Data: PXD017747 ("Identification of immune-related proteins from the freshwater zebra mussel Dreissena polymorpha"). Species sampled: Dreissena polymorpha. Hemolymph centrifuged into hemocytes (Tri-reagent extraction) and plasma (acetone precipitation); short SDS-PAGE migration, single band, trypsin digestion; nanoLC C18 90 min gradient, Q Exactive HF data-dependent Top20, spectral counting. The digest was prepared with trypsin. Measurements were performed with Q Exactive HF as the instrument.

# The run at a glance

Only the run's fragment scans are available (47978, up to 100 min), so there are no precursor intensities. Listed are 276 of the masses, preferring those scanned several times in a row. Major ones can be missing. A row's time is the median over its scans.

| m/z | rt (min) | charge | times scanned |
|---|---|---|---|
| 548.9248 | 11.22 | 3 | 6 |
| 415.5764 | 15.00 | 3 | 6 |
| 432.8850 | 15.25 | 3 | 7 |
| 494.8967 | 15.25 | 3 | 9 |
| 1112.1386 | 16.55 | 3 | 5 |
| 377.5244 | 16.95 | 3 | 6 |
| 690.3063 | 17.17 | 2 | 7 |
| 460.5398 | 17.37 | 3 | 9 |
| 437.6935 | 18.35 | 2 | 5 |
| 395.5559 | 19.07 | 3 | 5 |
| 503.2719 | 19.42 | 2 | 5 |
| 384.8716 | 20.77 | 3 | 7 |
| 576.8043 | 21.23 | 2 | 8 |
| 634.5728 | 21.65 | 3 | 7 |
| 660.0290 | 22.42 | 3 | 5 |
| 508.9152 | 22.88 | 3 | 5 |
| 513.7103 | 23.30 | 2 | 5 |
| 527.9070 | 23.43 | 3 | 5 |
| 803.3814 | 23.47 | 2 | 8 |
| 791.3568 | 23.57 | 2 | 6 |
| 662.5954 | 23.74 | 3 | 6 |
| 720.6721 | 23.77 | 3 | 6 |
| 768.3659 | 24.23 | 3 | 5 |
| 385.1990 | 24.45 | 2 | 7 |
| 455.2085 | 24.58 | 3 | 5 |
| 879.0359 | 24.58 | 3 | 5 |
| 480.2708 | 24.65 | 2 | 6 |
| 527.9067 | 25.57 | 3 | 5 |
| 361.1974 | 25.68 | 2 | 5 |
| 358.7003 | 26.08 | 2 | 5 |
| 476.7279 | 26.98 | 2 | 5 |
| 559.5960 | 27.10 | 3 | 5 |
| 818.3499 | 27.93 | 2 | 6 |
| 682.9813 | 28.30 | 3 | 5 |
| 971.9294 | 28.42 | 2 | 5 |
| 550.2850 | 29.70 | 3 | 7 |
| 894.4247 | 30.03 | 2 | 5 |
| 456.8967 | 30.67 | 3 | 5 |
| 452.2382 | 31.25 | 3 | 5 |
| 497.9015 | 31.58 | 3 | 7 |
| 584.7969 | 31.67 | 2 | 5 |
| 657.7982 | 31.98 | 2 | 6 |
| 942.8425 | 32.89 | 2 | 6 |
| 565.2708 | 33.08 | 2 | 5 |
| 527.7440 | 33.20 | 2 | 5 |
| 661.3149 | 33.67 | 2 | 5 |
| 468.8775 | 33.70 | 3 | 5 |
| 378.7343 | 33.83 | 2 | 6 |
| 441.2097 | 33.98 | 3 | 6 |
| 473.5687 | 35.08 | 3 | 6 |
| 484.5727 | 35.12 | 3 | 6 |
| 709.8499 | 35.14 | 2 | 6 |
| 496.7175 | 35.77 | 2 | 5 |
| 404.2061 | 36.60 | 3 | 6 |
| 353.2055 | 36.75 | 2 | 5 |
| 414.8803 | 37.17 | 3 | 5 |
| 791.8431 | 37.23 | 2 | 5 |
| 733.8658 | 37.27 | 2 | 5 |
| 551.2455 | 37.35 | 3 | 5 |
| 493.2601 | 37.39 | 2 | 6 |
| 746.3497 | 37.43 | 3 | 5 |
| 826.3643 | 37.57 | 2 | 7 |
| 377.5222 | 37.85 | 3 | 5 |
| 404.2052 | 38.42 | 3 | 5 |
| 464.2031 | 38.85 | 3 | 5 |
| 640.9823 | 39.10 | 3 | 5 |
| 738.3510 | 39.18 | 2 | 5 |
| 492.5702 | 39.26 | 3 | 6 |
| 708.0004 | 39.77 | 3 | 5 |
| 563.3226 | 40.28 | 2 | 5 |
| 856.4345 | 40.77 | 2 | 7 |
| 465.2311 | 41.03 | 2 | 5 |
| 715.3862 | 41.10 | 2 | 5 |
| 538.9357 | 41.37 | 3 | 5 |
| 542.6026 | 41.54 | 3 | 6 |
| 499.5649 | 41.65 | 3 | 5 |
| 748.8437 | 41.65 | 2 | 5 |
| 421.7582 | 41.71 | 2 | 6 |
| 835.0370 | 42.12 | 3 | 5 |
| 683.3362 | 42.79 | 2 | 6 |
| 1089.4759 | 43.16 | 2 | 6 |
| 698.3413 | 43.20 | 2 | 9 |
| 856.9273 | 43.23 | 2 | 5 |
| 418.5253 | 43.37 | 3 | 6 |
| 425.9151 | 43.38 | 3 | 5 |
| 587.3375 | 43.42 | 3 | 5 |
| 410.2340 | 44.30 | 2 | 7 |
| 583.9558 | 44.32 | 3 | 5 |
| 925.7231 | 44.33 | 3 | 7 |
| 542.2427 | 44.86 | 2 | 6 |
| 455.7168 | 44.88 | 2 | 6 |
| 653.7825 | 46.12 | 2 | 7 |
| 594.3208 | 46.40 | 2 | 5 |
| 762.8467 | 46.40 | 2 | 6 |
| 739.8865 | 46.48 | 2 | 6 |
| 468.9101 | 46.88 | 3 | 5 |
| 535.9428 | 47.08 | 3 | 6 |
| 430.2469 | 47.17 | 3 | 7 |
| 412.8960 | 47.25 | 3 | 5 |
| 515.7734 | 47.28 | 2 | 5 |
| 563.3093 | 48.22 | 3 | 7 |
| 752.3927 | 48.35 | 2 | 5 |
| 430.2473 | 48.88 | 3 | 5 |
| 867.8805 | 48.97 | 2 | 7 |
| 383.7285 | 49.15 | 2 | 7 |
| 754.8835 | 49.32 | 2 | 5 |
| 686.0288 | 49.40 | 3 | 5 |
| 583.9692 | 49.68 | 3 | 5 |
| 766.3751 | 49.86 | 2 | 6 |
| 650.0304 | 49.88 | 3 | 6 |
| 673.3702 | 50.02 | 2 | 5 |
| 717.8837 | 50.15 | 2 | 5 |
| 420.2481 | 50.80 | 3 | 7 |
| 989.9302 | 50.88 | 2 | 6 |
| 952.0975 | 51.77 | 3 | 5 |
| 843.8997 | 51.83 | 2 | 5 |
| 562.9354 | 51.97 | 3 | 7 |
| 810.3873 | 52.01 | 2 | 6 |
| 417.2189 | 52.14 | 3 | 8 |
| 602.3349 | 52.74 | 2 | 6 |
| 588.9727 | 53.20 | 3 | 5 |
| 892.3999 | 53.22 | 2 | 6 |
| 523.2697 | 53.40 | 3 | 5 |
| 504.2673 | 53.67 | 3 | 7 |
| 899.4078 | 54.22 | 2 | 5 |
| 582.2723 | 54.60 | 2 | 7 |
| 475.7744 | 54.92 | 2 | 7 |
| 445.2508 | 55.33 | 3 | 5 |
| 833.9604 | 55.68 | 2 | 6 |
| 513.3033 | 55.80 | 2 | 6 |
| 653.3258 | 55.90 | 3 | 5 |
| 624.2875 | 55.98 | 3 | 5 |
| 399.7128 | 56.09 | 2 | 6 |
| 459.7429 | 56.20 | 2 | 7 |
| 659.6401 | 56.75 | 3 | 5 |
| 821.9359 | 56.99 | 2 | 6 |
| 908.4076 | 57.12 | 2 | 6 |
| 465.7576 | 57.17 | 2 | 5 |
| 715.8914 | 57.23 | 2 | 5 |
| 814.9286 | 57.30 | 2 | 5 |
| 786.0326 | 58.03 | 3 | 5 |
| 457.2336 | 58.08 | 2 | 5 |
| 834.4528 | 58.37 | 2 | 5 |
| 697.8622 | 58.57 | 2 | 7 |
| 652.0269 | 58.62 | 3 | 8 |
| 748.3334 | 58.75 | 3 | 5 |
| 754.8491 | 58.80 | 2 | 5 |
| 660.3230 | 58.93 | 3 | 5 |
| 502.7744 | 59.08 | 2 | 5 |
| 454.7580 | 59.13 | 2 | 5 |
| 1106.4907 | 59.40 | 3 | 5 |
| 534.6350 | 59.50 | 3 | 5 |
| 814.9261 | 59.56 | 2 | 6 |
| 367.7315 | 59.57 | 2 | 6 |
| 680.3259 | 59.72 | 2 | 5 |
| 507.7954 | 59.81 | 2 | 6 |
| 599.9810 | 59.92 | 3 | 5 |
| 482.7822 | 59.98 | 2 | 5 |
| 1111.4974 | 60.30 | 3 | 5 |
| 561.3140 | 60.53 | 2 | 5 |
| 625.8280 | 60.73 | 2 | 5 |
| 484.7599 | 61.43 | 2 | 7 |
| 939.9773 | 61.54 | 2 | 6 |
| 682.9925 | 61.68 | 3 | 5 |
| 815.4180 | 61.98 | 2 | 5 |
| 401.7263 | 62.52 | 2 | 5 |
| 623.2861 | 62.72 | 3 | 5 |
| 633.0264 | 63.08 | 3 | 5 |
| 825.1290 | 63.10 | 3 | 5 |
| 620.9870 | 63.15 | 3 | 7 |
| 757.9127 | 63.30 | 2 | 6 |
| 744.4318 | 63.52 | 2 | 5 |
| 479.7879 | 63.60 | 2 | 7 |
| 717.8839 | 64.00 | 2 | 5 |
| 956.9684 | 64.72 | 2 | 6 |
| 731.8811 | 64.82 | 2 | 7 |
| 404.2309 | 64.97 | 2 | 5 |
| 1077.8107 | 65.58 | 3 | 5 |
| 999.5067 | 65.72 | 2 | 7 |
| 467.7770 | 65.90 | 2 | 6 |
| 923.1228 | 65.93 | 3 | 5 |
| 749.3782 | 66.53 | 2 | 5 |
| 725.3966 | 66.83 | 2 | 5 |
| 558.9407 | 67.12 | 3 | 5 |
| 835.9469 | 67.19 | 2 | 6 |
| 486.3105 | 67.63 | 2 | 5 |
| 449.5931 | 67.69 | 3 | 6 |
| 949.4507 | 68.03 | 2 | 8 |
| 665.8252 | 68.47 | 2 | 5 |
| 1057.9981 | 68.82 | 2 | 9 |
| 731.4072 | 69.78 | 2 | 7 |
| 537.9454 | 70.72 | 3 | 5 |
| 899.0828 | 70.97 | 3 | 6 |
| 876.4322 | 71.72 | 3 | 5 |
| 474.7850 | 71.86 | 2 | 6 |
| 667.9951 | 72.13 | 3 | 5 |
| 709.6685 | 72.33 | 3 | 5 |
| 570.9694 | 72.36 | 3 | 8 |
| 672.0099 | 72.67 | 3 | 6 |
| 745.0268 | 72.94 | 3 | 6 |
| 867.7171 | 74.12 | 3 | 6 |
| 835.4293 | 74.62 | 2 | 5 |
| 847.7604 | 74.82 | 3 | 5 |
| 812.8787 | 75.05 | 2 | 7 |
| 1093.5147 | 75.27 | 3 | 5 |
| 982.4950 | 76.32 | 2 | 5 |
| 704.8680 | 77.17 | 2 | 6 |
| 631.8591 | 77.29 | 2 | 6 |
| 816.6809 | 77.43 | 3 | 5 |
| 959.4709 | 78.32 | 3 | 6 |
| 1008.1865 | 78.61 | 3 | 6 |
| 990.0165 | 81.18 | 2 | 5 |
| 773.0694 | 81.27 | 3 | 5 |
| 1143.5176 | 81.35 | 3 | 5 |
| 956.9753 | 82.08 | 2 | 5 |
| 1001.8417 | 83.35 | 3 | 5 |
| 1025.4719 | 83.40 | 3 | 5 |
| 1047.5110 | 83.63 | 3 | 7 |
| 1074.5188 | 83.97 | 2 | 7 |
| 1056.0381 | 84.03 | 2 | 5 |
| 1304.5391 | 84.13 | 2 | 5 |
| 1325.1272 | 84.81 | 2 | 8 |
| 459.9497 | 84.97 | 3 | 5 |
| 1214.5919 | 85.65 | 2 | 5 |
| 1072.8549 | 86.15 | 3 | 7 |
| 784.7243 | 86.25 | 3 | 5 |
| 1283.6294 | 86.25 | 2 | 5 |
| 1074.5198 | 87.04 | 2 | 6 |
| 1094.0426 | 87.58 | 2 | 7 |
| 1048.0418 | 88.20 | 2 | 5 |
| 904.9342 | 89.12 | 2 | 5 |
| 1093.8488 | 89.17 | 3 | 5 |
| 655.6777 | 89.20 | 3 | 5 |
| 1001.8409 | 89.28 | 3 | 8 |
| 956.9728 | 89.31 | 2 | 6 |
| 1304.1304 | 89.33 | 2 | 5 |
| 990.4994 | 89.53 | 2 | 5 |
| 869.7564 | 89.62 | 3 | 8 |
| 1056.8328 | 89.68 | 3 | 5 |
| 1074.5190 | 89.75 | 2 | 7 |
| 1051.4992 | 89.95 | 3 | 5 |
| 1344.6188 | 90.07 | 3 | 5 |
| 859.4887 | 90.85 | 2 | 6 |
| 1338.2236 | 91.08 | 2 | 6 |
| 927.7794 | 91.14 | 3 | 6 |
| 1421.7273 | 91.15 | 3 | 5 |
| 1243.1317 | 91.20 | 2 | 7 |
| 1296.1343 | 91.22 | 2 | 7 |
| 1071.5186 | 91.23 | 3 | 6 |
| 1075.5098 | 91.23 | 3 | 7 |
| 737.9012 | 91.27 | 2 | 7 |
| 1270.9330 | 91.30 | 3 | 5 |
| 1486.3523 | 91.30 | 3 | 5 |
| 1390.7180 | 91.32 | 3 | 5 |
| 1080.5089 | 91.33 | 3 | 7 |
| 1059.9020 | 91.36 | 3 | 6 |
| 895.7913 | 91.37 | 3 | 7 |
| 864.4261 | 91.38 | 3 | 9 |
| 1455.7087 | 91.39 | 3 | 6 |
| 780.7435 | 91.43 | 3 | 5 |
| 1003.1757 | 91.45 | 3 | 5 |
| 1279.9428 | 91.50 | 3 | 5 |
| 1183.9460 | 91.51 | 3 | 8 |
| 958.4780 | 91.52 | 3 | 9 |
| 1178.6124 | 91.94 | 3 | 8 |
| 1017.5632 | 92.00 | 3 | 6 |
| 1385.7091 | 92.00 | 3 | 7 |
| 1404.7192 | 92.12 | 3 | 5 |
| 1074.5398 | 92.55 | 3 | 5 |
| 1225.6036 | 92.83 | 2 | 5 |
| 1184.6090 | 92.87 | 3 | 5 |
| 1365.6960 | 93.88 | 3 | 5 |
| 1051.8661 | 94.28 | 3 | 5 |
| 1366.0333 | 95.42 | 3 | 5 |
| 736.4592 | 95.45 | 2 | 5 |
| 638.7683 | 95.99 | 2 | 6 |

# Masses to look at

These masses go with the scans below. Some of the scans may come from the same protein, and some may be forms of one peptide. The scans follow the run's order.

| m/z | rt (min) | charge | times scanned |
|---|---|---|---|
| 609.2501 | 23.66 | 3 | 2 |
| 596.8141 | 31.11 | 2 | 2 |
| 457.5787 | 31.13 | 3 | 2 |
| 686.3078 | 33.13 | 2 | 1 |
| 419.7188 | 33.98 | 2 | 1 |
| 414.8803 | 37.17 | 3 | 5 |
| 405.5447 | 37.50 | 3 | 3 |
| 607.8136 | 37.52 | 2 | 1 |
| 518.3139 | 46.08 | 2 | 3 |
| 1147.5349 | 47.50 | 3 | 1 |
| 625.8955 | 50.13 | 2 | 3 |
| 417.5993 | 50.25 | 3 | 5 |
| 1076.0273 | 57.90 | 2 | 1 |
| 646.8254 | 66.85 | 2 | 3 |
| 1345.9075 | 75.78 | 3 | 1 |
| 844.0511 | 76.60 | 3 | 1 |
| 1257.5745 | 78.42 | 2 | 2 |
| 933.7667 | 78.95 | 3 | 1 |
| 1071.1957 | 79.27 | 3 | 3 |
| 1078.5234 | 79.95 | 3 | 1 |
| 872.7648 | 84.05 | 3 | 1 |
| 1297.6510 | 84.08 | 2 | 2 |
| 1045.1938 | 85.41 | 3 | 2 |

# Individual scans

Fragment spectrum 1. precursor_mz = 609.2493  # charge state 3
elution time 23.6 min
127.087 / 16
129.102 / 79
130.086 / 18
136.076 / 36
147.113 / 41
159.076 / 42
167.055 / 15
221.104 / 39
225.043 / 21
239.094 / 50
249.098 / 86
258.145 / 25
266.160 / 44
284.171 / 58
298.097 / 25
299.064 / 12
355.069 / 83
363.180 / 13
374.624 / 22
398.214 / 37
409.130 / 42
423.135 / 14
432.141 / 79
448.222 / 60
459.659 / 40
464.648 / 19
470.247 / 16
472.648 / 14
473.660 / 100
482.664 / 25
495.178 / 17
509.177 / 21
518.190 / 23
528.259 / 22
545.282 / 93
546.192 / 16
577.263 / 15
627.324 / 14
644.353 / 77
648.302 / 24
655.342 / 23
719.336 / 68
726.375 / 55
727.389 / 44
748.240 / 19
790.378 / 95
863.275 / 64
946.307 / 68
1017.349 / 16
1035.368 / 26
Identified fragments: y1 147.113, y2 284.171, y3 398.214, y4 545.282, y5 644.353, b2 249.098, b3 409.130, b4 546.192, b6 748.240, b6++ 374.624, b7 863.275, b7++ 432.141, b8++ 482.664, b9 1035.368, b9++ 518.190, y1-H2O 129.102, y1-NH3 130.086, y2-H2O 266.160, y4-NH3 528.259, y5-NH3 627.324, y6-CH4SO 727.389, b7-H2O++ 423.135, b8-H2O 946.307, b8-H2O++ 473.660, b9-H2O 1017.349, b9-H2O++ 509.177, a2 221.104, int(HC(cam)) 298.097
What it could be:
* (pyro)-QHC(cam)HSDDTAM(ox)VFNHK | very strong
Protein: Reelin (DPMN_004902, A0A9D4RW06)

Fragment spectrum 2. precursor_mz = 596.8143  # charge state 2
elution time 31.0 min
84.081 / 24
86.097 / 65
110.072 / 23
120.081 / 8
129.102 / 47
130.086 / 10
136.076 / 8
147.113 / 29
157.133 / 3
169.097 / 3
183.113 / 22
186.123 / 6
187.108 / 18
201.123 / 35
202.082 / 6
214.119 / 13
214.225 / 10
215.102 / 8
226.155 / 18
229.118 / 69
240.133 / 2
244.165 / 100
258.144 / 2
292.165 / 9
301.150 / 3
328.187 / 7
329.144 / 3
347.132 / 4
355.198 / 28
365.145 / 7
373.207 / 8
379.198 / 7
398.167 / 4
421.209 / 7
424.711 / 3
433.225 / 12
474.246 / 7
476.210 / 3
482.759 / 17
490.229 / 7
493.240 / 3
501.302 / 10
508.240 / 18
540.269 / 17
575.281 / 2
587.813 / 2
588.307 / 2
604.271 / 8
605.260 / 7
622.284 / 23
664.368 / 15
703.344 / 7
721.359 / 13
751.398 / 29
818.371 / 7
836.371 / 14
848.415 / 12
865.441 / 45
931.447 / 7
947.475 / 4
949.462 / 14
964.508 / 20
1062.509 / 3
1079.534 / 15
Identified fragments: y1 147.113, y2 244.165, y3 373.207, y4 501.302, y5 664.368, y6 751.398, y7 865.441, y7++ 433.225, y8 964.508, y8++ 482.759, y9 1079.534, y9++ 540.269, b2 229.118, b3 328.187, b8 949.462, y1-H2O 129.102, y1-NH3 130.086, y2-H2O 226.155, y3-H2O 355.198, y7-NH3 848.415, y7-NH3++ 424.711, y8-NH3 947.475, y8-NH3++ 474.246, y9-NH3 1062.509, b8-H2O 931.447, a2 201.123, parent-H2O++ 587.813, int(VN-CO) 186.123, int(DV-CO) 187.108, int(NS) 202.082, int(VN) 214.119, int(DV) 215.102, int(KE-H2O) 240.133, int(KE) 258.144, int(YK) 292.165, int(VNS) 301.150, int(DVN) 329.144, int(NSY-H2O) 347.132, int(NSY) 365.145, int(SYK) 379.198, int(YKE) 421.209, int(NSYK) 493.240, int(SYKE) 508.240, Imm-K-NH3 84.081, Imm-L/I 86.097, Imm-Y 136.076
What it could be:
* LDVNSYKEPK | very strong
Protein: Reelin (DPMN_004902, A0A9D4RW06)

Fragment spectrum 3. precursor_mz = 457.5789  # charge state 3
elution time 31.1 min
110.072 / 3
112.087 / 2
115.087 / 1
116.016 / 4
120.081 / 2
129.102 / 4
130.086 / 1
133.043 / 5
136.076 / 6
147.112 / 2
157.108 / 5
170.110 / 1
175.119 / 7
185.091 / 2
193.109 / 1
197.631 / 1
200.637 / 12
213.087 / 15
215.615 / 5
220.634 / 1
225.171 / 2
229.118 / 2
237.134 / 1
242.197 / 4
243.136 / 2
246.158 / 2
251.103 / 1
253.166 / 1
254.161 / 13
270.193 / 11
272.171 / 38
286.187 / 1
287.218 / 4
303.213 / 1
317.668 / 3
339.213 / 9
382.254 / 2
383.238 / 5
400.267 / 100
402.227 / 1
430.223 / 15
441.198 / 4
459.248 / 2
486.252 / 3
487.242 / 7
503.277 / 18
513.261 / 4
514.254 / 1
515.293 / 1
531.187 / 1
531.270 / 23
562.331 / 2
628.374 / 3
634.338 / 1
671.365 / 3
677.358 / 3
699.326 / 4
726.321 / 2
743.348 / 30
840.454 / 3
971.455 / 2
Identified fragments: y1 147.112, y2 303.213, y3 400.267, y3++ 200.637, y4 515.293, y5 628.374, y7 840.454, b2 270.193, b3 430.223, b3++ 215.615, b4 531.270, b6 743.348, b8 971.455, y1-H2O 129.102, y1-NH3 130.086, y2-NH3 286.187, y3-H2O 382.254, y3-NH3 383.238, b2-NH3 253.166, b4-H2O 513.261, b6-NH3 726.321, a2 242.197, a3 402.227, a4 503.277, int(PD-CO) 185.091, int(PD) 213.087, int(DI) 229.118, int(PR) 254.161, int(PDID) 441.198, Imm-R-NH3 112.087, Imm-C(cam) 133.043
What it could be:
* RIC(cam)TPDIDPRK | very strong
Protein: Reelin (DPMN_004902, A0A9D4RW06)

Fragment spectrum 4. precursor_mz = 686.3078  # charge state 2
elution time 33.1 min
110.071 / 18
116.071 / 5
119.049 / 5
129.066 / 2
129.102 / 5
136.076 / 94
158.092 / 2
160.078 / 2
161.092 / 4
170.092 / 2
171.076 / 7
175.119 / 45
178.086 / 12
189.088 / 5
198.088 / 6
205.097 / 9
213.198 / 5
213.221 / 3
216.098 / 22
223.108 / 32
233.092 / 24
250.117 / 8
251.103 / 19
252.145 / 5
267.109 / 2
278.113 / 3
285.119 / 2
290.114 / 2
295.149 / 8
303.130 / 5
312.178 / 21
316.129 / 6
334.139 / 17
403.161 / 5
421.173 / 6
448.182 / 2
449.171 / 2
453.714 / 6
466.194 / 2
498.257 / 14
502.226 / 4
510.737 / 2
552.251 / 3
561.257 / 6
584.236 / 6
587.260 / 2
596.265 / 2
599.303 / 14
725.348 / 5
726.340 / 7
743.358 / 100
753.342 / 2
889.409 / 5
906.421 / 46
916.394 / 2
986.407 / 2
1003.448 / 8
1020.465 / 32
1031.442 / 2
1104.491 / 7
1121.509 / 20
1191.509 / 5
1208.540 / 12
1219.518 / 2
Identified fragments: y1 175.119, y2 312.178, y3 498.257, y4 599.303, y6 743.358, y7 906.421, y7++ 453.714, y8 1020.465, y8++ 510.737, y9 1121.509, y9++ 561.257, y10 1208.540, b2 251.103, b4 466.194, y1-NH3 158.092, y2-NH3 295.149, y6-H2O 725.348, y8-NH3++ 502.226, y9-NH3 1104.491, y9-H2O++ 552.251, y10-NH3 1191.509, y10-NH3++ 596.265, b2-H2O 233.092, b3-H2O 334.139, b4-H2O 448.182, b4-NH3 449.171, a2 223.108, int(ST-CO) 161.092, int(ST-H2O) 171.076, int(ST) 189.088, int(TN-H2O) 198.088, int(TN) 216.098, int(NY-CO) 250.117, int(NY) 278.113, int(STN-H2O) 285.119, int(STN) 303.130, Imm-H 110.071, Imm-Y 136.076
What it could be:
* YSTNYGSTWHR | very strong
Protein: Reelin (DPMN_004902, A0A9D4RW06)

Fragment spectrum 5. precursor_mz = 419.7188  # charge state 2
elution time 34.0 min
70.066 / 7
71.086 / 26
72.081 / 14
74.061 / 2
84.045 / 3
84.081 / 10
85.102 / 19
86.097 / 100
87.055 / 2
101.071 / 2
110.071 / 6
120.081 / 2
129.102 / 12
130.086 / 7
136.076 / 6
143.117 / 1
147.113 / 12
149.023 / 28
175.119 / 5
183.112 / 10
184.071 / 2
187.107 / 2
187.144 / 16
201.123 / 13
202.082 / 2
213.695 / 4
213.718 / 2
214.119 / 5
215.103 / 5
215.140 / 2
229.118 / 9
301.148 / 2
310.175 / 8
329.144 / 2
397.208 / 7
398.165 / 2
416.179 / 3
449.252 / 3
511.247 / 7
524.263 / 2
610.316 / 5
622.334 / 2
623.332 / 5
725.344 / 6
Compared with scan 2, the neutral mass is about 354.19 Da lighter. The peaks in common include that scan's b2 and y1. Moved by the same mass: scan 2's y5 to 310.175 (y2 here), y6 to 397.208 (y3 here), y7 to 511.247 (y4 here), y8 to 610.316 (y5 here), y9 to 725.344 (y6 here).
Identified fragments: y1 147.113, y2 310.175, y3 397.208, y4 511.247, y5 610.316, y6 725.344, b2 229.118, y1-H2O 129.102, y1-NH3 130.086, a2 201.123, int(NS-H2O) 184.071, int(DV-CO) 187.107, int(NS) 202.082, int(VN) 214.119, int(DV) 215.103, int(VNS) 301.148, int(DVN) 329.144, int(DVNS) 416.179, Imm-V 72.081, Imm-K-NH3 84.081, Imm-L/I 86.097, Imm-N 87.055, Imm-Y 136.076
What it could be:
* LDVNSYK | very strong
Protein: Reelin (DPMN_004902, A0A9D4RW06)

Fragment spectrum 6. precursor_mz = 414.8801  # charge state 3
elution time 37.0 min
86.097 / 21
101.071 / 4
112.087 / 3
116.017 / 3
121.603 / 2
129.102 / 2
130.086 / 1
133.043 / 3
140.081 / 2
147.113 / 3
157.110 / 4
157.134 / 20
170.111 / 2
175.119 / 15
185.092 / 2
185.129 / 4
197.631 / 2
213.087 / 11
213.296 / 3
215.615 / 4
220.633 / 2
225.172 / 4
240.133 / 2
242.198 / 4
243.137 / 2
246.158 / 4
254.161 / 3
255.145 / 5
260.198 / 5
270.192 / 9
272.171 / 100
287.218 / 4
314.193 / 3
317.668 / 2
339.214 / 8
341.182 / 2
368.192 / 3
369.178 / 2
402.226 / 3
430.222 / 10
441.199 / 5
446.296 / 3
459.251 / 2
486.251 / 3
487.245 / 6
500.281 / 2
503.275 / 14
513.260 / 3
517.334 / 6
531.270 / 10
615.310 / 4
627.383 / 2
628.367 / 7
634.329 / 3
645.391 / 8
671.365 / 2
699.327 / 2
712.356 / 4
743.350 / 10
Against scan 3, the neutral mass is about 128.10 Da lighter. Recurring here: scan 3's b2, b3, b3++, b4 and b6. Moved by the same mass: scan 3's y2 to 175.119 (y1 here), y3 to 272.171 (y2 here), y5 to 500.281 (y4 here), y7 to 712.356 (y6 here).
Identified fragments: y1 175.119, y2 272.171, y4 500.281, y5 615.310, y6 712.356, b2 270.192, b3 430.222, b3++ 215.615, b4 531.270, b6 743.350, y2-H2O 254.161, y2-NH3 255.145, b4-H2O 513.260, a2 242.198, a3 402.226, a4 503.275, int(PD-CO) 185.092, int(PD) 213.087, int(PDID) 441.199, Imm-L/I 86.097, Imm-R-NH3 112.087, Imm-C(cam) 133.043
What it could be:
* RIC(cam)TPDIDPR | very strong
Protein: Reelin (DPMN_004902, A0A9D4RW06)

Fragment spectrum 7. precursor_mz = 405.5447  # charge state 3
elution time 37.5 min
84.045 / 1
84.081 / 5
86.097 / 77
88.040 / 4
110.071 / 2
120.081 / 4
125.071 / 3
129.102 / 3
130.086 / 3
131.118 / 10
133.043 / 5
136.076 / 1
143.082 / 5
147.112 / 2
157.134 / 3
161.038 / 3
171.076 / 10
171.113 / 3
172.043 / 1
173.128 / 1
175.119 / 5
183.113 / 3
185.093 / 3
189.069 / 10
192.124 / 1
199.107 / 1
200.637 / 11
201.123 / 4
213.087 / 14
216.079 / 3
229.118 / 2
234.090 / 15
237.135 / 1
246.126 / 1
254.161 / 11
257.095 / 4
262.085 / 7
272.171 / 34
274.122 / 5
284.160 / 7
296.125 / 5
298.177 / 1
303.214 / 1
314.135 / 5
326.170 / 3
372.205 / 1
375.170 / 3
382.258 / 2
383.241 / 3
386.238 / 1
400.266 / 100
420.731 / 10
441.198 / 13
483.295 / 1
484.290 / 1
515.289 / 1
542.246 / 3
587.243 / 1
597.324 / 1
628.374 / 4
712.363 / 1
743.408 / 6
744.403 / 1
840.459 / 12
Against scan 3, the neutral mass is about 156.10 Da lighter. Recurring here: that scan's y1, y2, y3, y3++, y4, y5 and y7. Moved by the same mass: scan 3's b3 to 274.122 (b2 here), b4 to 375.170 (b3 here), b6 to 587.243 (b5 here).
Identified fragments: y1 147.112, y2 303.214, y3 400.266, y3++ 200.637, y4 515.289, y5 628.374, y6 743.408, y6++ 372.205, y7 840.459, y7++ 420.731, b2 274.122, b3 375.170, b5 587.243, y1-H2O 129.102, y1-NH3 130.086, y3-H2O 382.258, y3-NH3 383.241, y3-NH3++ 192.124, a2 246.126, int(TP-CO) 171.113, int(PD-CO) 185.093, int(TP) 199.107, int(DI-CO) 201.123, int(PD) 213.087, int(DI) 229.118, int(C(cam)T-CO) 234.090, int(PR) 254.161, int(C(cam)T) 262.085, int(TPD-H2O) 296.125, int(TPD) 314.135, int(PDI) 326.170, int(PDID) 441.198, Imm-K-NH3 84.081, Imm-L/I 86.097, Imm-D 88.040, Imm-C(cam) 133.043
What it could be:
* IC(cam)TPDIDPRK | very strong
Protein: Reelin (DPMN_004902, A0A9D4RW06)

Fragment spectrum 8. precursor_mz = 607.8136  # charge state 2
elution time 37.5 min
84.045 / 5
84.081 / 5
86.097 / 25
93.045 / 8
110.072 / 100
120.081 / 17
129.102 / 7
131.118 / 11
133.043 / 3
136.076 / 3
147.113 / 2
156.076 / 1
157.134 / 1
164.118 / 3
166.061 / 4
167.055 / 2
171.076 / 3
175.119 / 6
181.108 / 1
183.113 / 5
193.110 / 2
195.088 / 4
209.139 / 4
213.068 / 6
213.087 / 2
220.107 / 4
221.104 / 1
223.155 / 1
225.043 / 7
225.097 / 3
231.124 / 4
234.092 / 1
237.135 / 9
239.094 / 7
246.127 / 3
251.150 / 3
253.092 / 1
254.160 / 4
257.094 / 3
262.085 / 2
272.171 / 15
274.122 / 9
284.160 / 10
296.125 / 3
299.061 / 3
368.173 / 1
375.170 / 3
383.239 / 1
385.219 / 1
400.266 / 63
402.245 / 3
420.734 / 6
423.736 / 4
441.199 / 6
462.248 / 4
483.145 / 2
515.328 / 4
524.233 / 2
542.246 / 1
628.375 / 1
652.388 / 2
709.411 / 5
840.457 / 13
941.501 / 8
Same neutral mass as scan 7, in a different charge state and at about the same time. Recurring here: scan 7's b2, b3, y1, y3, y5, y7 and y7++.
Identified fragments: y1 147.113, y3 400.266, y5 628.375, y7 840.457, y7++ 420.734, y8 941.501, b2 274.122, b3 375.170, y1-H2O 129.102, y3-NH3 383.239, y8-H2O++ 462.248, a2 246.127, int(PDID) 441.199, Imm-K-NH3 84.081, Imm-L/I 86.097, Imm-C(cam) 133.043
What it could be:
* IC(cam)TPDIDPRK | very strong
Protein: Reelin (DPMN_004902, A0A9D4RW06)

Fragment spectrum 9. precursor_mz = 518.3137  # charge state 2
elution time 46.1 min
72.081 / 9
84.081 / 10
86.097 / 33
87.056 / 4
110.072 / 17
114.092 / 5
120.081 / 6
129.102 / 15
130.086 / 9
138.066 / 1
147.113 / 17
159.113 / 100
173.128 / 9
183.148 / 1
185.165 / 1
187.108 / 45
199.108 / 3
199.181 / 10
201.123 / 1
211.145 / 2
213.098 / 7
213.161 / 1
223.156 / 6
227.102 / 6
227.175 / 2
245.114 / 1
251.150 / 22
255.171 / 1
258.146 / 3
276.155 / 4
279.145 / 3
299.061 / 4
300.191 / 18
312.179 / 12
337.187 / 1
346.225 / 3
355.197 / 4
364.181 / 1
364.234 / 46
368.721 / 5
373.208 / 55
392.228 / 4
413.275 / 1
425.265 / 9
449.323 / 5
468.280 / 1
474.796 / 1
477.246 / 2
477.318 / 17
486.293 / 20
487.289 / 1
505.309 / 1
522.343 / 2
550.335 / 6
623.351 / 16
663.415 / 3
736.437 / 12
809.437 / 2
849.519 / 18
Identified fragments: y1 147.113, y2 276.155, y3 373.208, y4 486.293, y5 623.351, y5++ 312.179, y6 736.437, y6++ 368.721, y7 849.519, y7++ 425.265, y8++ 474.796, b2 187.108, b3 300.191, b4 413.275, b5 550.335, b6 663.415, y1-H2O 129.102, y1-NH3 130.086, y2-H2O 258.146, y3-H2O 355.197, y4-H2O 468.280, a2 159.113, a5 522.343, int(LP-CO) 183.148, int(VL-CO) 185.165, int(PE-CO) 199.108, int(LI-CO) 199.181, int(LP) 211.145, int(VL) 213.161, int(IH-CO) 223.156, int(PE) 227.102, int(LI) 227.175, int(IH) 251.150, int(LIH) 364.234, int(HLPE) 477.246, int(LIHL) 477.318, Imm-V 72.081, Imm-K-NH3 84.081, Imm-L/I 86.097, Imm-H 110.072
What it could be:
* SVLIHLPEK | very strong
Protein: Reelin (DPMN_004902, A0A9D4RW06)

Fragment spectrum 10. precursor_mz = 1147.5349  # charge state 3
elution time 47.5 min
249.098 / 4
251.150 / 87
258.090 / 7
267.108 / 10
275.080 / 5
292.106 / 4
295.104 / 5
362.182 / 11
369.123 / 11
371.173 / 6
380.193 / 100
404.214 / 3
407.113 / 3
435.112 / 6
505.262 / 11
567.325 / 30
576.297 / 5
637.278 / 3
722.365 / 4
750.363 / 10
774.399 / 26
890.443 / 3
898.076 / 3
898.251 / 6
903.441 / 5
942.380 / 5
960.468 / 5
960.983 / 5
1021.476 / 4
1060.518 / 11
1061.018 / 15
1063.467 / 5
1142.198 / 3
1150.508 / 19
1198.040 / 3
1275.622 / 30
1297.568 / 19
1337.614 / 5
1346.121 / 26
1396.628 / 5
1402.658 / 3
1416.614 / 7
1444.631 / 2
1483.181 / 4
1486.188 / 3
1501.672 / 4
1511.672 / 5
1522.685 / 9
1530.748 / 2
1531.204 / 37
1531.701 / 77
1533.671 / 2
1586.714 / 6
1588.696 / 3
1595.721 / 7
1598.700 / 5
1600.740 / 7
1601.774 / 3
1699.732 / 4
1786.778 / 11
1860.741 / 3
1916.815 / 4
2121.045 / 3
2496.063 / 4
Identified fragments: y4 567.325, y7 890.443, y10 1275.622, y15++ 960.468, y17++ 1060.518, y19++ 1198.040, y22++ 1346.121, y23++ 1402.658, y25++ 1531.204, y26++ 1595.721, b2 251.150, b3 380.193, b5 637.278, b6 750.363, y22-NH3++ 1337.614, y25-NH3++ 1522.685, y26-H2O++ 1586.714, b3-H2O 362.182, a6 722.365, int(HE-H2O) 249.098, int(PC(cam)) 258.090, int(HE) 267.108, int(PC(cam)L) 371.173, y17++ isotope 1061.018, y25++ isotope 1531.701
What it could be:
* LHEPC(cam)LPAQC(cam)DAEYRPLDTHFHADTYKR | strong
Protein: Reelin (DPMN_004902, A0A9D4RW06)
Another precursor seems to contribute: C(cam)GGC(cam)C(cam)TSDVFSC(cam)EPTATQEK, 2+, precursor 1147.44. Ions: b3 275.080, y3 404.214, b4 435.112, y4 505.262, y5 576.297, y7 774.399, b8 898.251, y8 903.441, y9 1063.467, y10 1150.508, y11 1297.568, y13 1511.672, y14 1598.700

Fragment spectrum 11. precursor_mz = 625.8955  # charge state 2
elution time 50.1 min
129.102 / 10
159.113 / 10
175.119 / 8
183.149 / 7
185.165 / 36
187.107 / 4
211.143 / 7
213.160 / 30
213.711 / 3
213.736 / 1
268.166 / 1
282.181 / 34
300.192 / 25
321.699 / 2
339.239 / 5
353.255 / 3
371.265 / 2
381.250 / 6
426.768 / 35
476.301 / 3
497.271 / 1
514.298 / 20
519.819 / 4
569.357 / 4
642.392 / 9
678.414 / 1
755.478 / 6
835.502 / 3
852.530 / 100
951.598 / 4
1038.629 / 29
Identified fragments: y1 175.119, y4 514.298, y5 642.392, y5++ 321.699, y6 755.478, y7 852.530, y7++ 426.768, y8 951.598, y8++ 476.301, y9 1038.629, y9++ 519.819, y10++ 569.357, b2 213.160, b3 300.192, y4-NH3 497.271, y7-NH3 835.502, b3-H2O 282.181, b4-H2O 381.250, a2 185.165, int(VS-CO) 159.113, int(PL-CO) 183.149, int(VS) 187.107, int(PL) 211.143, int(PLK) 339.239, int(PLKPIE) 678.414
What it could be:
* LVSVPLKPIER | very strong
Protein: Reelin (DPMN_004902, A0A9D4RW06)

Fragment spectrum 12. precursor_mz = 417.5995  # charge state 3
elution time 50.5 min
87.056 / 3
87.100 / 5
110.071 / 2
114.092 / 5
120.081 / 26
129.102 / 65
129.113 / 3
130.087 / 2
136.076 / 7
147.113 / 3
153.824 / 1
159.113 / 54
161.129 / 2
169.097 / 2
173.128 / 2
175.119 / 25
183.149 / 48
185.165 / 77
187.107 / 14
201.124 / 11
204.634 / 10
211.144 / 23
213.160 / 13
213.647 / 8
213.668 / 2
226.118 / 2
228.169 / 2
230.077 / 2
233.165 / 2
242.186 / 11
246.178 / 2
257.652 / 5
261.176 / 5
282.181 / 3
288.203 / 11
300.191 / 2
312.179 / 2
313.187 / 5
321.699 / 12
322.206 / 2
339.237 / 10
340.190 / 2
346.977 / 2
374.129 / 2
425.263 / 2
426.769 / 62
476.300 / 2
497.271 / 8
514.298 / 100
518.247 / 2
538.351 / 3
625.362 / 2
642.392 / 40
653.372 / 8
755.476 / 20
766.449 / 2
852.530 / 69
Same neutral mass as scan 11, in a different charge state and at about the same time. Shared peaks include that scan's y1, y4, y5, y5++, y6, y7, y7++ and y8++.
Identified fragments: y1 175.119, y4 514.298, y4++ 257.652, y5 642.392, y5++ 321.699, y6 755.476, y7 852.530, y7++ 426.769, y8++ 476.300, b2 213.160, b3 300.191, y4-NH3 497.271, y5-NH3 625.362, y5-NH3++ 313.187, b3-H2O 282.181, a2 185.165, int(VS-CO) 159.113, int(VS-H2O) 169.097, int(PL-CO) 183.149, int(VS) 187.107, int(PL) 211.144, int(LK) 242.186, int(PLK) 339.237, Imm-R 129.113
What it could be:
* LVSVPLKPIER | very strong
Protein: Reelin (DPMN_004902, A0A9D4RW06)

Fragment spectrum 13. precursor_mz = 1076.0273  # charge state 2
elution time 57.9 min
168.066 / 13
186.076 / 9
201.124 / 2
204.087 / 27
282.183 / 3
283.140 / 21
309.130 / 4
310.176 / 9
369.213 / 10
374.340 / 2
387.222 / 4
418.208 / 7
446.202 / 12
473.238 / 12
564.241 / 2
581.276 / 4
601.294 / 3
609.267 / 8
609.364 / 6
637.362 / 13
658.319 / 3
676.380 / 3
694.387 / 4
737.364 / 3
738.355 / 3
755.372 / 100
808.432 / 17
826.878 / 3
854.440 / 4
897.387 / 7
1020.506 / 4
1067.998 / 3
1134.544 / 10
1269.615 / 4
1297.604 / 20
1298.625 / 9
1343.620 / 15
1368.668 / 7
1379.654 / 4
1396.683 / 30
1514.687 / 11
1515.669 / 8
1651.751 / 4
Identified fragments: y2 310.176, y3 473.238, y4 601.294, y5 658.319, y6 755.372, y7 854.440, y11 1343.620, y13 1514.687, y14 1651.751, b2 201.124, b4 387.222, b6 637.362, b7 694.387, b8 808.432, b10 1020.506, b11 1134.544, b12 1297.604, b13 1396.683, b3-H2O 282.183, b4-H2O 369.213, b7-H2O 676.380, b13-NH3 1379.654, a12 1269.615, int(PGQ) 283.140, int(HGN) 309.130, int(PGQY) 446.202, int(PGQYY) 609.267
What it could be:
* LSVSIHGNPDNYVPGQYYK | very strong
Protein: Reelin (DPMN_004902, A0A9D4RW06)

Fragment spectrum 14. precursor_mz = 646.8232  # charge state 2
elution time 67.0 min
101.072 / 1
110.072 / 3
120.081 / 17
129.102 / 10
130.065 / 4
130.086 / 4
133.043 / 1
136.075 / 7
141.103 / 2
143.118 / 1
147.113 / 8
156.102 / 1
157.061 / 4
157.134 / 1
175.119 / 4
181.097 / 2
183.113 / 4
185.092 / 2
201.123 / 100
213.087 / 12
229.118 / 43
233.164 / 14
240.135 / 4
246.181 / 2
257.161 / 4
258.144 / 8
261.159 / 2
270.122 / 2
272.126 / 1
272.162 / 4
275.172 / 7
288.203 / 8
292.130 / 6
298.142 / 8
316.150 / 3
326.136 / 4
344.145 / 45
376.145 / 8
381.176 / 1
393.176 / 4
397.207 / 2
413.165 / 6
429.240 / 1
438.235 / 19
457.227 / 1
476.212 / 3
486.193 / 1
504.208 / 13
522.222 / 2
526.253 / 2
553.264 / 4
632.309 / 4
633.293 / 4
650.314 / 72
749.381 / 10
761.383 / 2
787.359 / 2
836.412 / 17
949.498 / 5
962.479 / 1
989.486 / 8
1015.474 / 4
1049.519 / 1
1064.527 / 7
Identified fragments: y1 147.113, y2 275.172, y3 438.235, y4 553.264, y5 650.314, y6 749.381, y7 836.412, y8 949.498, y9 1064.527, b2 229.118, b3 344.145, b4 457.227, y1-H2O 129.102, y1-NH3 130.086, y2-H2O 257.161, y2-NH3 258.144, y5-H2O 632.309, y5-NH3 633.293, b3-H2O 326.136, b5-H2O 526.253, a2 201.123, a3 316.150, int(PD-CO) 185.092, int(PD) 213.087, int(YQ) 292.130, int(PDYQ) 504.208, Imm-Q 101.072, Imm-Y 136.075
What it could be:
* DLDLSVPDYQK | very strong
Protein: Reelin (DPMN_004902, A0A9D4RW06)

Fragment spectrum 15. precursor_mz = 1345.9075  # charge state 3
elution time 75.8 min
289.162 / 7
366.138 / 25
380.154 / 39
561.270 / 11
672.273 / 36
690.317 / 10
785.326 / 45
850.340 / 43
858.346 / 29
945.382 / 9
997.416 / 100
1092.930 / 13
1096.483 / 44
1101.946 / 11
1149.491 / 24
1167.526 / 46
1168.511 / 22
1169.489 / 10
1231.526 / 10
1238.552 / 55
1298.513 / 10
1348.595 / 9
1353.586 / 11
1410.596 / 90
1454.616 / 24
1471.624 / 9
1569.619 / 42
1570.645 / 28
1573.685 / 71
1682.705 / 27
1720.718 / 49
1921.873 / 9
Identified fragments: y2 289.162, y5 561.270, y6 690.317, y7 850.340, y8 997.416, y9 1096.483, y10 1167.526, y11 1238.552, y12 1353.586, y13 1410.596, y14 1573.685, y15 1720.718, b6 672.273, b7 858.346, b8 945.382, b10 1169.489, b11 1298.513, b13 1454.616, b14 1569.619, b14++ 785.326, b15 1682.705, b23++ 1231.526, y10-H2O 1149.491, y22-NH3++ 1168.511, b21-NH3++ 1092.930
What it could be:
* SFGQDHWSSHEGVDIGTGC(cam)GSLFYGDAAVFC(cam)ENTGNR as its M+1 isotope | very strong
Protein: Reelin (DPMN_004902, A0A9D4RW06)

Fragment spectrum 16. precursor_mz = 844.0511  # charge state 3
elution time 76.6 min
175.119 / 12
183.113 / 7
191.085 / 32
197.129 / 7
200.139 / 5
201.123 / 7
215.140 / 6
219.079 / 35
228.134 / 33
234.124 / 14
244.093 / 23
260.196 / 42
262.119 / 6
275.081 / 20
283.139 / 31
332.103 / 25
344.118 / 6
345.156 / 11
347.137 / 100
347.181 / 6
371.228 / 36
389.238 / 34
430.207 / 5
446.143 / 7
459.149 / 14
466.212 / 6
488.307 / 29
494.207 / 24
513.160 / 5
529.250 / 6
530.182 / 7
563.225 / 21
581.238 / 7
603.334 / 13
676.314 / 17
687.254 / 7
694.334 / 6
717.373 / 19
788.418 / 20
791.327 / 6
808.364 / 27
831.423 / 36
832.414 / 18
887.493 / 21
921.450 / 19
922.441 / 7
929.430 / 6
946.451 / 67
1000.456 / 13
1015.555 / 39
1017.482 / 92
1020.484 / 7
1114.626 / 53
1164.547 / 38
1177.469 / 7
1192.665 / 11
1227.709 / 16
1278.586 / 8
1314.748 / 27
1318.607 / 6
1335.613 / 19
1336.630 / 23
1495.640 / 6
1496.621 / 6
Identified fragments: y2 260.196, y3 389.238, y4 488.307, y5 603.334, y6 717.373, y7 831.423, y8 946.451, y9 1017.482, y10 1164.547, y11 1278.586, y12 1335.613, y13 1495.640, b2 219.079, b3 347.137, b4 494.207, b5 581.238, b7 808.364, b8 921.450, y3-H2O 371.228, y8-NH3 929.430, y9-NH3 1000.456, b3-CH4SO 283.139, b4-CH4SO 430.207, b5-H2O 563.225, b6-H2O 676.314, b7-NH3 791.327, b13-NH3 1496.621, a2 191.085, a4 466.212, int(SL-H2O) 183.113, int(LN-CO) 200.139, int(SL) 201.123, int(LN) 228.134, int(NF-CO) 234.124, int(NF) 262.119, int(NC(cam)) 275.081, int(NC(cam)G) 332.103, int(DNN) 344.118, int(NC(cam)GN) 446.143, int(DNND) 459.149
What it could be:
* M(ox)AQFSLNLNC(cam)GNFADNNDVELK | very strong
Protein: Reelin (DPMN_004902, A0A9D4RW06)

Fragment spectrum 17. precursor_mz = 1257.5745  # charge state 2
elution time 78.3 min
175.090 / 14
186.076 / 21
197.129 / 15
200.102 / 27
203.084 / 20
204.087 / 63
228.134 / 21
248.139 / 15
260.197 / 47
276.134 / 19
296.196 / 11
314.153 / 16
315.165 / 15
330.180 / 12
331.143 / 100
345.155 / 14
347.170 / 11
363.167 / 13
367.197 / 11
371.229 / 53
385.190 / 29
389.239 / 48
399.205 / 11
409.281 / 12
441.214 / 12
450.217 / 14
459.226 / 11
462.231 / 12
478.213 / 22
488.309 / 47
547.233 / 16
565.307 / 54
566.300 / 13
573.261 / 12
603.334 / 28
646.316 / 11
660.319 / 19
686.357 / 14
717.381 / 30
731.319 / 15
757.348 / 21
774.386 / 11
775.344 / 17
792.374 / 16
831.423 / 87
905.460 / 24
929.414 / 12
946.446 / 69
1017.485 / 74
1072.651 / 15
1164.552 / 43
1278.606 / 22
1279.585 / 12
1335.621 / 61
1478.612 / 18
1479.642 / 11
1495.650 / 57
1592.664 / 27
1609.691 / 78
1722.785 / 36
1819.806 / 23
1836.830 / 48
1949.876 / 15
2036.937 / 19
Compared with scan 16, the neutral mass is about 16.00 Da lighter. Recurring here: that scan's y6, y7, y8, y9, y10, y11, y12 and y13. Shifted by that mass: scan 16's b2 to 203.084, b3 to 331.143, b4 to 478.213, b7 to 792.374, b8 to 905.460.
Identified fragments: y2 260.197, y3 389.239, y4 488.309, y5 603.334, y6 717.381, y7 831.423, y8 946.446, y9 1017.485, y10 1164.552, y11 1278.606, y12 1335.621, y13 1495.650, y14 1609.691, y15 1722.785, y16 1836.830, y18 2036.937, b2 203.084, b3 331.143, b4 478.213, b7 792.374, b8 905.460, y3-H2O 371.229, y8-NH3 929.414, y13-NH3 1478.612, y14-NH3 1592.664, y16-NH3 1819.806, b5-H2O 547.233, b6-H2O 660.319, b7-NH3 775.344, b13-H2O 1479.642, a2 175.090, a4 450.217, int(AQ) 200.102, int(LN) 228.134, int(QF-CO) 248.139, int(QF) 276.134, int(SLN) 315.165, int(QFS-H2O) 345.155, int(AQF) 347.170, int(QFS) 363.167
What it could be:
* MAQFSLNLNC(cam)GNFADNNDVELK | very strong
Protein: Reelin (DPMN_004902, A0A9D4RW06)

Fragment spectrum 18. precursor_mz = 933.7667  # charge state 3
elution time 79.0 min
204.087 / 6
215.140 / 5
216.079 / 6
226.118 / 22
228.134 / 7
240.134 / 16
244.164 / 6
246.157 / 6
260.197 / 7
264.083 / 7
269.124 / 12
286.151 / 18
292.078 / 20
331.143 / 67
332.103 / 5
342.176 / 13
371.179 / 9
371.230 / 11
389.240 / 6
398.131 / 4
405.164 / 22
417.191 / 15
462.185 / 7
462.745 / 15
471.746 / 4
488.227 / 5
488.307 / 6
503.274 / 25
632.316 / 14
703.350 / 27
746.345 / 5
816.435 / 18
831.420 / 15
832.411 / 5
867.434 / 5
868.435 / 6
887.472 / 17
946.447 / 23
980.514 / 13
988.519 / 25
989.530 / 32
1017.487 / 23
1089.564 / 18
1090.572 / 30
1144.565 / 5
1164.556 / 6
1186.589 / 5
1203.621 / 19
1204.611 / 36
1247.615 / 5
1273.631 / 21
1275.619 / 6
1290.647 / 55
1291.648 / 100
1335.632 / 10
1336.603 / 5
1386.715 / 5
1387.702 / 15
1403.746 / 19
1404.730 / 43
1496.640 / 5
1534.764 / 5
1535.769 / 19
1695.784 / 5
Identified fragments: y2 260.197, y3 389.240, y4 488.307, y7 831.420, y8 946.447, y9 1017.487, y10 1164.556, y12 1335.632, b2 286.151, b3 417.191, b4 488.227, y3-H2O 371.230, b2-NH3 269.124
What it could be:
* NK(carb)MAQFSLNLNC(cam)GNFADNNDVELK | weak
Protein: Reelin (DPMN_004902, A0A9D4RW06), if the peptide is right

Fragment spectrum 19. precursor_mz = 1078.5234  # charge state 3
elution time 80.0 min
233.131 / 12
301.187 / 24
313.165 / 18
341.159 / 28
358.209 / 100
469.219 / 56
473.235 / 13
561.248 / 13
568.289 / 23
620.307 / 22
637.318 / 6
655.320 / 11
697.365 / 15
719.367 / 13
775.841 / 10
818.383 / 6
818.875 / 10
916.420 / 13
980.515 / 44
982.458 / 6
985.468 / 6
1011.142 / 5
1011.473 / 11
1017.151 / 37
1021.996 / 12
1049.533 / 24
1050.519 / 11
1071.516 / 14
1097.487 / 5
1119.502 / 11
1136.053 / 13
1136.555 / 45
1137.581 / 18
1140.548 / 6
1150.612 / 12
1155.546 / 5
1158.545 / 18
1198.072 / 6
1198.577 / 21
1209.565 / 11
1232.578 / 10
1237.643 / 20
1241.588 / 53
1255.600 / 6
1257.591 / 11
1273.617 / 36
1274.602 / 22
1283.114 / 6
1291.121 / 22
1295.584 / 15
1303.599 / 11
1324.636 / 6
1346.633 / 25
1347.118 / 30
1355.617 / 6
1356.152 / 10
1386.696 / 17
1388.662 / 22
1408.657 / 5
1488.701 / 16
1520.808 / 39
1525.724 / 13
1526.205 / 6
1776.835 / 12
Identified fragments: y3 301.187, y4 358.209, y5 473.235, y6 620.307, y7 719.367, y11 1049.533, y12 1136.555, y13 1273.617, y13++ 637.318, y14 1386.696, y24++ 1198.072, y25++ 1241.588, y26++ 1291.121, y30+++ 1017.151, b13 1303.599, y13-H2O 1255.600, y25-H2O++ 1232.578, y27-NH3++ 1346.633, int(PGW) 341.159, int(PGWQ) 469.219, int(PGWQV) 568.289, int(PGWQVS) 655.320
What it could be:
* ALPGWQVSGGNVDLTC(cam)GIIHSGSSVVFDGPGK with a sodium ion in place of a proton (+21.982 Da) (unlocalised) | weak
Protein: Reelin (DPMN_004902, A0A9D4RW06), if the peptide is right

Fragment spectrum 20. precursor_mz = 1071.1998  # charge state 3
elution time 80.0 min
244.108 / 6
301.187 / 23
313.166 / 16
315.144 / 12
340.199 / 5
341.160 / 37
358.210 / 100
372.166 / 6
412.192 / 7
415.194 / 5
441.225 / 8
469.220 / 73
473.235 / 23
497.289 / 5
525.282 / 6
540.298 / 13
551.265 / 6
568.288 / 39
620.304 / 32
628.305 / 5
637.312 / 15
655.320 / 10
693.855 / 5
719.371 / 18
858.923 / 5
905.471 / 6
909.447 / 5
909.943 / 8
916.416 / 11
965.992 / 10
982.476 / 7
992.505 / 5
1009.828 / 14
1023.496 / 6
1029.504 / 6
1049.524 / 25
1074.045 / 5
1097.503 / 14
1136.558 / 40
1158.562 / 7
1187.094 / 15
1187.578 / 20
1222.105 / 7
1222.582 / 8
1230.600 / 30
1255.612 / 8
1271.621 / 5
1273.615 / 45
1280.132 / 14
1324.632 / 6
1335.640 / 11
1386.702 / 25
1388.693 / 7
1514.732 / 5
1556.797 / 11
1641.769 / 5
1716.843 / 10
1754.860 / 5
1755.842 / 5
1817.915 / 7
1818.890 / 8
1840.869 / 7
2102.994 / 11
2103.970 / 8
Identified fragments: y3 301.187, y4 358.210, y5 473.235, y6 620.304, y7 719.371, y9 905.471, y10 992.505, y11 1049.524, y12 1136.558, y13 1273.615, y13++ 637.312, y14 1386.702, y14++ 693.855, y16 1556.797, y17 1716.843, y17++ 858.923, y18++ 909.447, y19++ 965.992, y20++ 1023.496, y23++ 1158.562, y25++ 1230.600, y26++ 1280.132, y30+++ 1009.828, b5 525.282, y4-H2O 340.199, y13-H2O 1255.612, y13-H2O++ 628.305, y26-NH3++ 1271.621, y27-NH3++ 1335.640, b20-H2O++ 1029.504, a5 497.289, int(GW) 244.108, int(WQ) 315.144, int(PGW) 341.160, int(GWQ) 372.166, int(PGWQ) 469.220, int(PGWQV) 568.288, int(PGWQVS) 655.320, y18++ isotope 909.943
What it could be:
* ALPGWQVSGGNVDLTC(cam)GIIHSGSSVVFDGPGK | very strong
Protein: Reelin (DPMN_004902, A0A9D4RW06)

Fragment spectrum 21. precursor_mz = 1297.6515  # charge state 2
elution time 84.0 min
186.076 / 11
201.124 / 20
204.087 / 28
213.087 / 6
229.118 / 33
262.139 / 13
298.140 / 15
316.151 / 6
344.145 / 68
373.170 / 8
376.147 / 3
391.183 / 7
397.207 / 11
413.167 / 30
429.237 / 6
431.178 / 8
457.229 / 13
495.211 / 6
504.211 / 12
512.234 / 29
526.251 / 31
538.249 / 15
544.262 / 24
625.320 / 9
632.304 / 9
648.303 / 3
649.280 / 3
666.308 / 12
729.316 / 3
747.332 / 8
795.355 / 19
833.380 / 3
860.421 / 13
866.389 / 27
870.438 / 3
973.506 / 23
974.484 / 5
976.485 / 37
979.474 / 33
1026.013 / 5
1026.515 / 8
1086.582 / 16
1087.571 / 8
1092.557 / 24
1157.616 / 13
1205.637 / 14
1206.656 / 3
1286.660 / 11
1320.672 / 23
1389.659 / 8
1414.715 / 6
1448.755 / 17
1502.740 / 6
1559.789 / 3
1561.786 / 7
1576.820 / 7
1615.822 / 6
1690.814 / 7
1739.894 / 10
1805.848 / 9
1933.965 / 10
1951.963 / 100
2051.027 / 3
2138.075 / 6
Against scan 14, the neutral mass is about 1301.66 Da heavier. The peaks in common include scan 14's b2, b3 and b4. Shifted by that mass: scan 14's y1 to 1448.755 (y12 here), y2 to 1576.820 (y13 here), y3 to 1739.894 (y14 here), y5 to 1951.963 (y16 here), y6 to 2051.027 (y17 here).
Identified fragments: y2 262.139, y3 391.183, y4 538.249, y5 666.308, y6 795.355, y7 866.389, y8 979.474, y9 1092.557, y10 1205.637, y11 1320.672, y12 1448.755, y13 1576.820, y14 1739.894, y14++ 870.438, y16 1951.963, y16++ 976.485, y17 2051.027, y17++ 1026.013, y18 2138.075, b2 229.118, b3 344.145, b4 457.229, b5 544.262, b12 1389.659, b13 1502.740, b14 1615.822, y3-H2O 373.170, y5-H2O 648.303, y5-NH3 649.280, y13-NH3 1559.789, y16-H2O 1933.965, b5-H2O 526.251, b6-H2O 625.320, a2 201.124, a3 316.151, a4 429.237, int(PD) 213.087, int(PDY) 376.147, int(PDYQ) 504.211, int(PDYQK) 632.304, int(PDYQKD) 747.332, y17++ isotope 1026.515
What it could be:
* DLDLSVPDYQKDIILAEQFEDK | very strong
Protein: Reelin (DPMN_004902, A0A9D4RW06)

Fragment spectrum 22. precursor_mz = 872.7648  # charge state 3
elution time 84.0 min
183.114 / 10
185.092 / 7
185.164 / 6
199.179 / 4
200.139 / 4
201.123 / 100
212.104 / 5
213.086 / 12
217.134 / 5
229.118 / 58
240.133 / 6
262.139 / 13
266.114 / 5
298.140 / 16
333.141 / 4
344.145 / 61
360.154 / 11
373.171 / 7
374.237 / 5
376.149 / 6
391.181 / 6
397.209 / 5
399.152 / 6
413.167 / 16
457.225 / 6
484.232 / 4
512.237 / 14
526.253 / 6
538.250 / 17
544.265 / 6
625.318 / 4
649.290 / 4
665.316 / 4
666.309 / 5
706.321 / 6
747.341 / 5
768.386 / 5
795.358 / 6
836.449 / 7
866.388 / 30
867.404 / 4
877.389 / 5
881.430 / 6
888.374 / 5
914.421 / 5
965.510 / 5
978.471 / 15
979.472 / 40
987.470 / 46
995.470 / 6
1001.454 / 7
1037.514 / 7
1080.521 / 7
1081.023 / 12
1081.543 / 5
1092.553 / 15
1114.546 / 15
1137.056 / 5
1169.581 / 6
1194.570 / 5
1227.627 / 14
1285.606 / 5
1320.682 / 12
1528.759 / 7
Against scan 21, this peptide measures about 21.98 Da heavier. Shared peaks include that scan's y3, y4, y5, y6, y7, y8, y9 and y11. Moved by the same mass, divided by the ion's charge: scan 21's y16++ to 987.470.
Identified fragments: y2 262.139, y3 391.181, y4 538.250, y5 666.309, y6 795.358, y7 866.388, y8 979.472, y9 1092.553, y11 1320.682, y16++ 987.470, y18++ 1080.521, y19++ 1137.056, y20++ 1194.570, b2 229.118, b3 344.145, b4 457.225, b5 544.265, b8 877.389, b12++ 706.321, y3-H2O 373.171, y5-NH3 649.290, y16-H2O++ 978.471, b5-H2O 526.253, b6-H2O 625.318, a2 201.123, y18++ isotope 1081.023
What it could be:
* DLDLSVPDYQKDIILAEQFEDK with a sodium ion in place of a proton (+21.982 Da); the site is not settled | strong
Protein: Reelin (DPMN_004902, A0A9D4RW06)

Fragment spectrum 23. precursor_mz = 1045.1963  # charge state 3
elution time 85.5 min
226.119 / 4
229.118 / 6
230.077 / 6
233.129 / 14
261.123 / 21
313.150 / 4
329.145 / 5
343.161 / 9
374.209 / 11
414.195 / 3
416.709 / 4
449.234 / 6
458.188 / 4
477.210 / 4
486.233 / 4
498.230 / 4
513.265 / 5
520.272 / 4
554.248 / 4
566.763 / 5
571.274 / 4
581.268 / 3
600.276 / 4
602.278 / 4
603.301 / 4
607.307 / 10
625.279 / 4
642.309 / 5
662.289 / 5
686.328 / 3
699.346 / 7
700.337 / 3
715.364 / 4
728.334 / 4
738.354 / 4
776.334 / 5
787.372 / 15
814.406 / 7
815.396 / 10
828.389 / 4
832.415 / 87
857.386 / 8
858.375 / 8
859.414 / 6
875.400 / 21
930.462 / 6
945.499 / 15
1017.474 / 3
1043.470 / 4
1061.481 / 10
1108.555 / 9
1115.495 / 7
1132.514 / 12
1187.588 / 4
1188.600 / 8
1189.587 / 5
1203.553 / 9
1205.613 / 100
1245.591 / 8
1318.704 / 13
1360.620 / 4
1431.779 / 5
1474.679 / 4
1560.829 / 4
Identified fragments: y4 449.234, y5 520.272, y6 607.307, y8 832.415, y8++ 416.709, y9 945.499, y10 1108.555, y11 1205.613, y11++ 603.301, y12 1318.704, y13 1431.779, y14 1560.829, b5 477.210, b7 662.289, b8 776.334, b9 875.400, b10 1061.481, b11 1132.514, b12 1245.591, b13 1360.620, b14 1474.679, y8-H2O 814.406, y8-NH3 815.396, y11-H2O 1187.588, y11-NH3 1188.600, b9-H2O 857.386, b9-NH3 858.375, b10-H2O 1043.470, b11-NH3 1115.495, int(PQ) 226.119, int(LD) 229.118, int(DN) 230.077, int(PY-CO) 233.129, int(PY) 261.123, int(PQS) 313.150, int(DNV) 329.145, int(LDN) 343.161, int(LPY) 374.209, int(ALDN) 414.195, int(DNVE) 458.188, int(WALD) 486.233, int(PQSAN) 498.230
What it could be:
* FSGGQGQNVWALDNVEILPYLPQSANTSK | very strong
Protein: Reelin (DPMN_004902, A0A9D4RW06)

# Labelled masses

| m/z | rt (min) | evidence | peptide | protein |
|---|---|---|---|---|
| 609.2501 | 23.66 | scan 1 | (pyro)-QHC(cam)HSDDTAM(ox)VFNHK | Reelin (A0A9D4RW06) |
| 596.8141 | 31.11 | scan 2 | LDVNSYKEPK | Reelin (A0A9D4RW06) |
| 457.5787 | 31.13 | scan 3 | RIC(cam)TPDIDPRK | Reelin (A0A9D4RW06) |
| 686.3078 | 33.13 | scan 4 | YSTNYGSTWHR | Reelin (A0A9D4RW06) |
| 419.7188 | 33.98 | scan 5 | LDVNSYK | Reelin (A0A9D4RW06) |
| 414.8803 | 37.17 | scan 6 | RIC(cam)TPDIDPR | Reelin (A0A9D4RW06) |
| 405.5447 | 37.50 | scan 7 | IC(cam)TPDIDPRK | Reelin (A0A9D4RW06) |
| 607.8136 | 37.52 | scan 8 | IC(cam)TPDIDPRK | Reelin (A0A9D4RW06) |
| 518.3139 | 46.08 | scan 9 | SVLIHLPEK | Reelin (A0A9D4RW06) |
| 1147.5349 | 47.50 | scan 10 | LHEPC(cam)LPAQC(cam)DAEYRPLDTHFHADTYKR | Reelin (A0A9D4RW06) |
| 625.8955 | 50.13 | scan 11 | LVSVPLKPIER | Reelin (A0A9D4RW06) |
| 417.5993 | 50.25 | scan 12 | LVSVPLKPIER | Reelin (A0A9D4RW06) |
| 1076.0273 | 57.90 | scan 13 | LSVSIHGNPDNYVPGQYYK | Reelin (A0A9D4RW06) |
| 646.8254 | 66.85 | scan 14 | DLDLSVPDYQK | Reelin (A0A9D4RW06) |
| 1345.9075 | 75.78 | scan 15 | SFGQDHWSSHEGVDIGTGC(cam)GSLFYGDAAVFC(cam)ENTGNR as its M+1 isotope | Reelin (A0A9D4RW06) |
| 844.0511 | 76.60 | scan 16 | M(ox)AQFSLNLNC(cam)GNFADNNDVELK | Reelin (A0A9D4RW06) |
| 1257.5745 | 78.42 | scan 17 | MAQFSLNLNC(cam)GNFADNNDVELK | Reelin (A0A9D4RW06) |
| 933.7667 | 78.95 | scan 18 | NK(carb)MAQFSLNLNC(cam)GNFADNNDVELK (only a guess) | Reelin (A0A9D4RW06), if the peptide is right |
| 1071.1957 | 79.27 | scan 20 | ALPGWQVSGGNVDLTC(cam)GIIHSGSSVVFDGPGK | Reelin (A0A9D4RW06) |
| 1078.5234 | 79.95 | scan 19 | ALPGWQVSGGNVDLTC(cam)GIIHSGSSVVFDGPGK + a sodium ion in place of a proton (+21.982 Da) (site open) (only a guess) | Reelin (A0A9D4RW06), if the peptide is right |
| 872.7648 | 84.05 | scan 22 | DLDLSVPDYQKDIILAEQFEDK with a sodium ion in place of a proton (+21.982 Da); the site is not settled | Reelin (A0A9D4RW06) |
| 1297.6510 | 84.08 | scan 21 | DLDLSVPDYQKDIILAEQFEDK | Reelin (A0A9D4RW06) |
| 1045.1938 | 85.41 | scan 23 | FSGGQGQNVWALDNVEILPYLPQSANTSK | Reelin (A0A9D4RW06) |

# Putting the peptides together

- Scans 1, 2, 3, 4, 5, 6, 7, 8, 9, 10, 11, 12, 13, 14, 15, 16, 17, 20, 21, 22 and 23: 17 peptides of Reelin (DPMN_004902, A0A9D4RW06). These scans cover residues 50-68, 198-234, 296-304, 491-505, 515-568, 571-581, 624-644, 656-684 and 687-747 of its 1178 residues. Scans 18 and 19 may belong here too.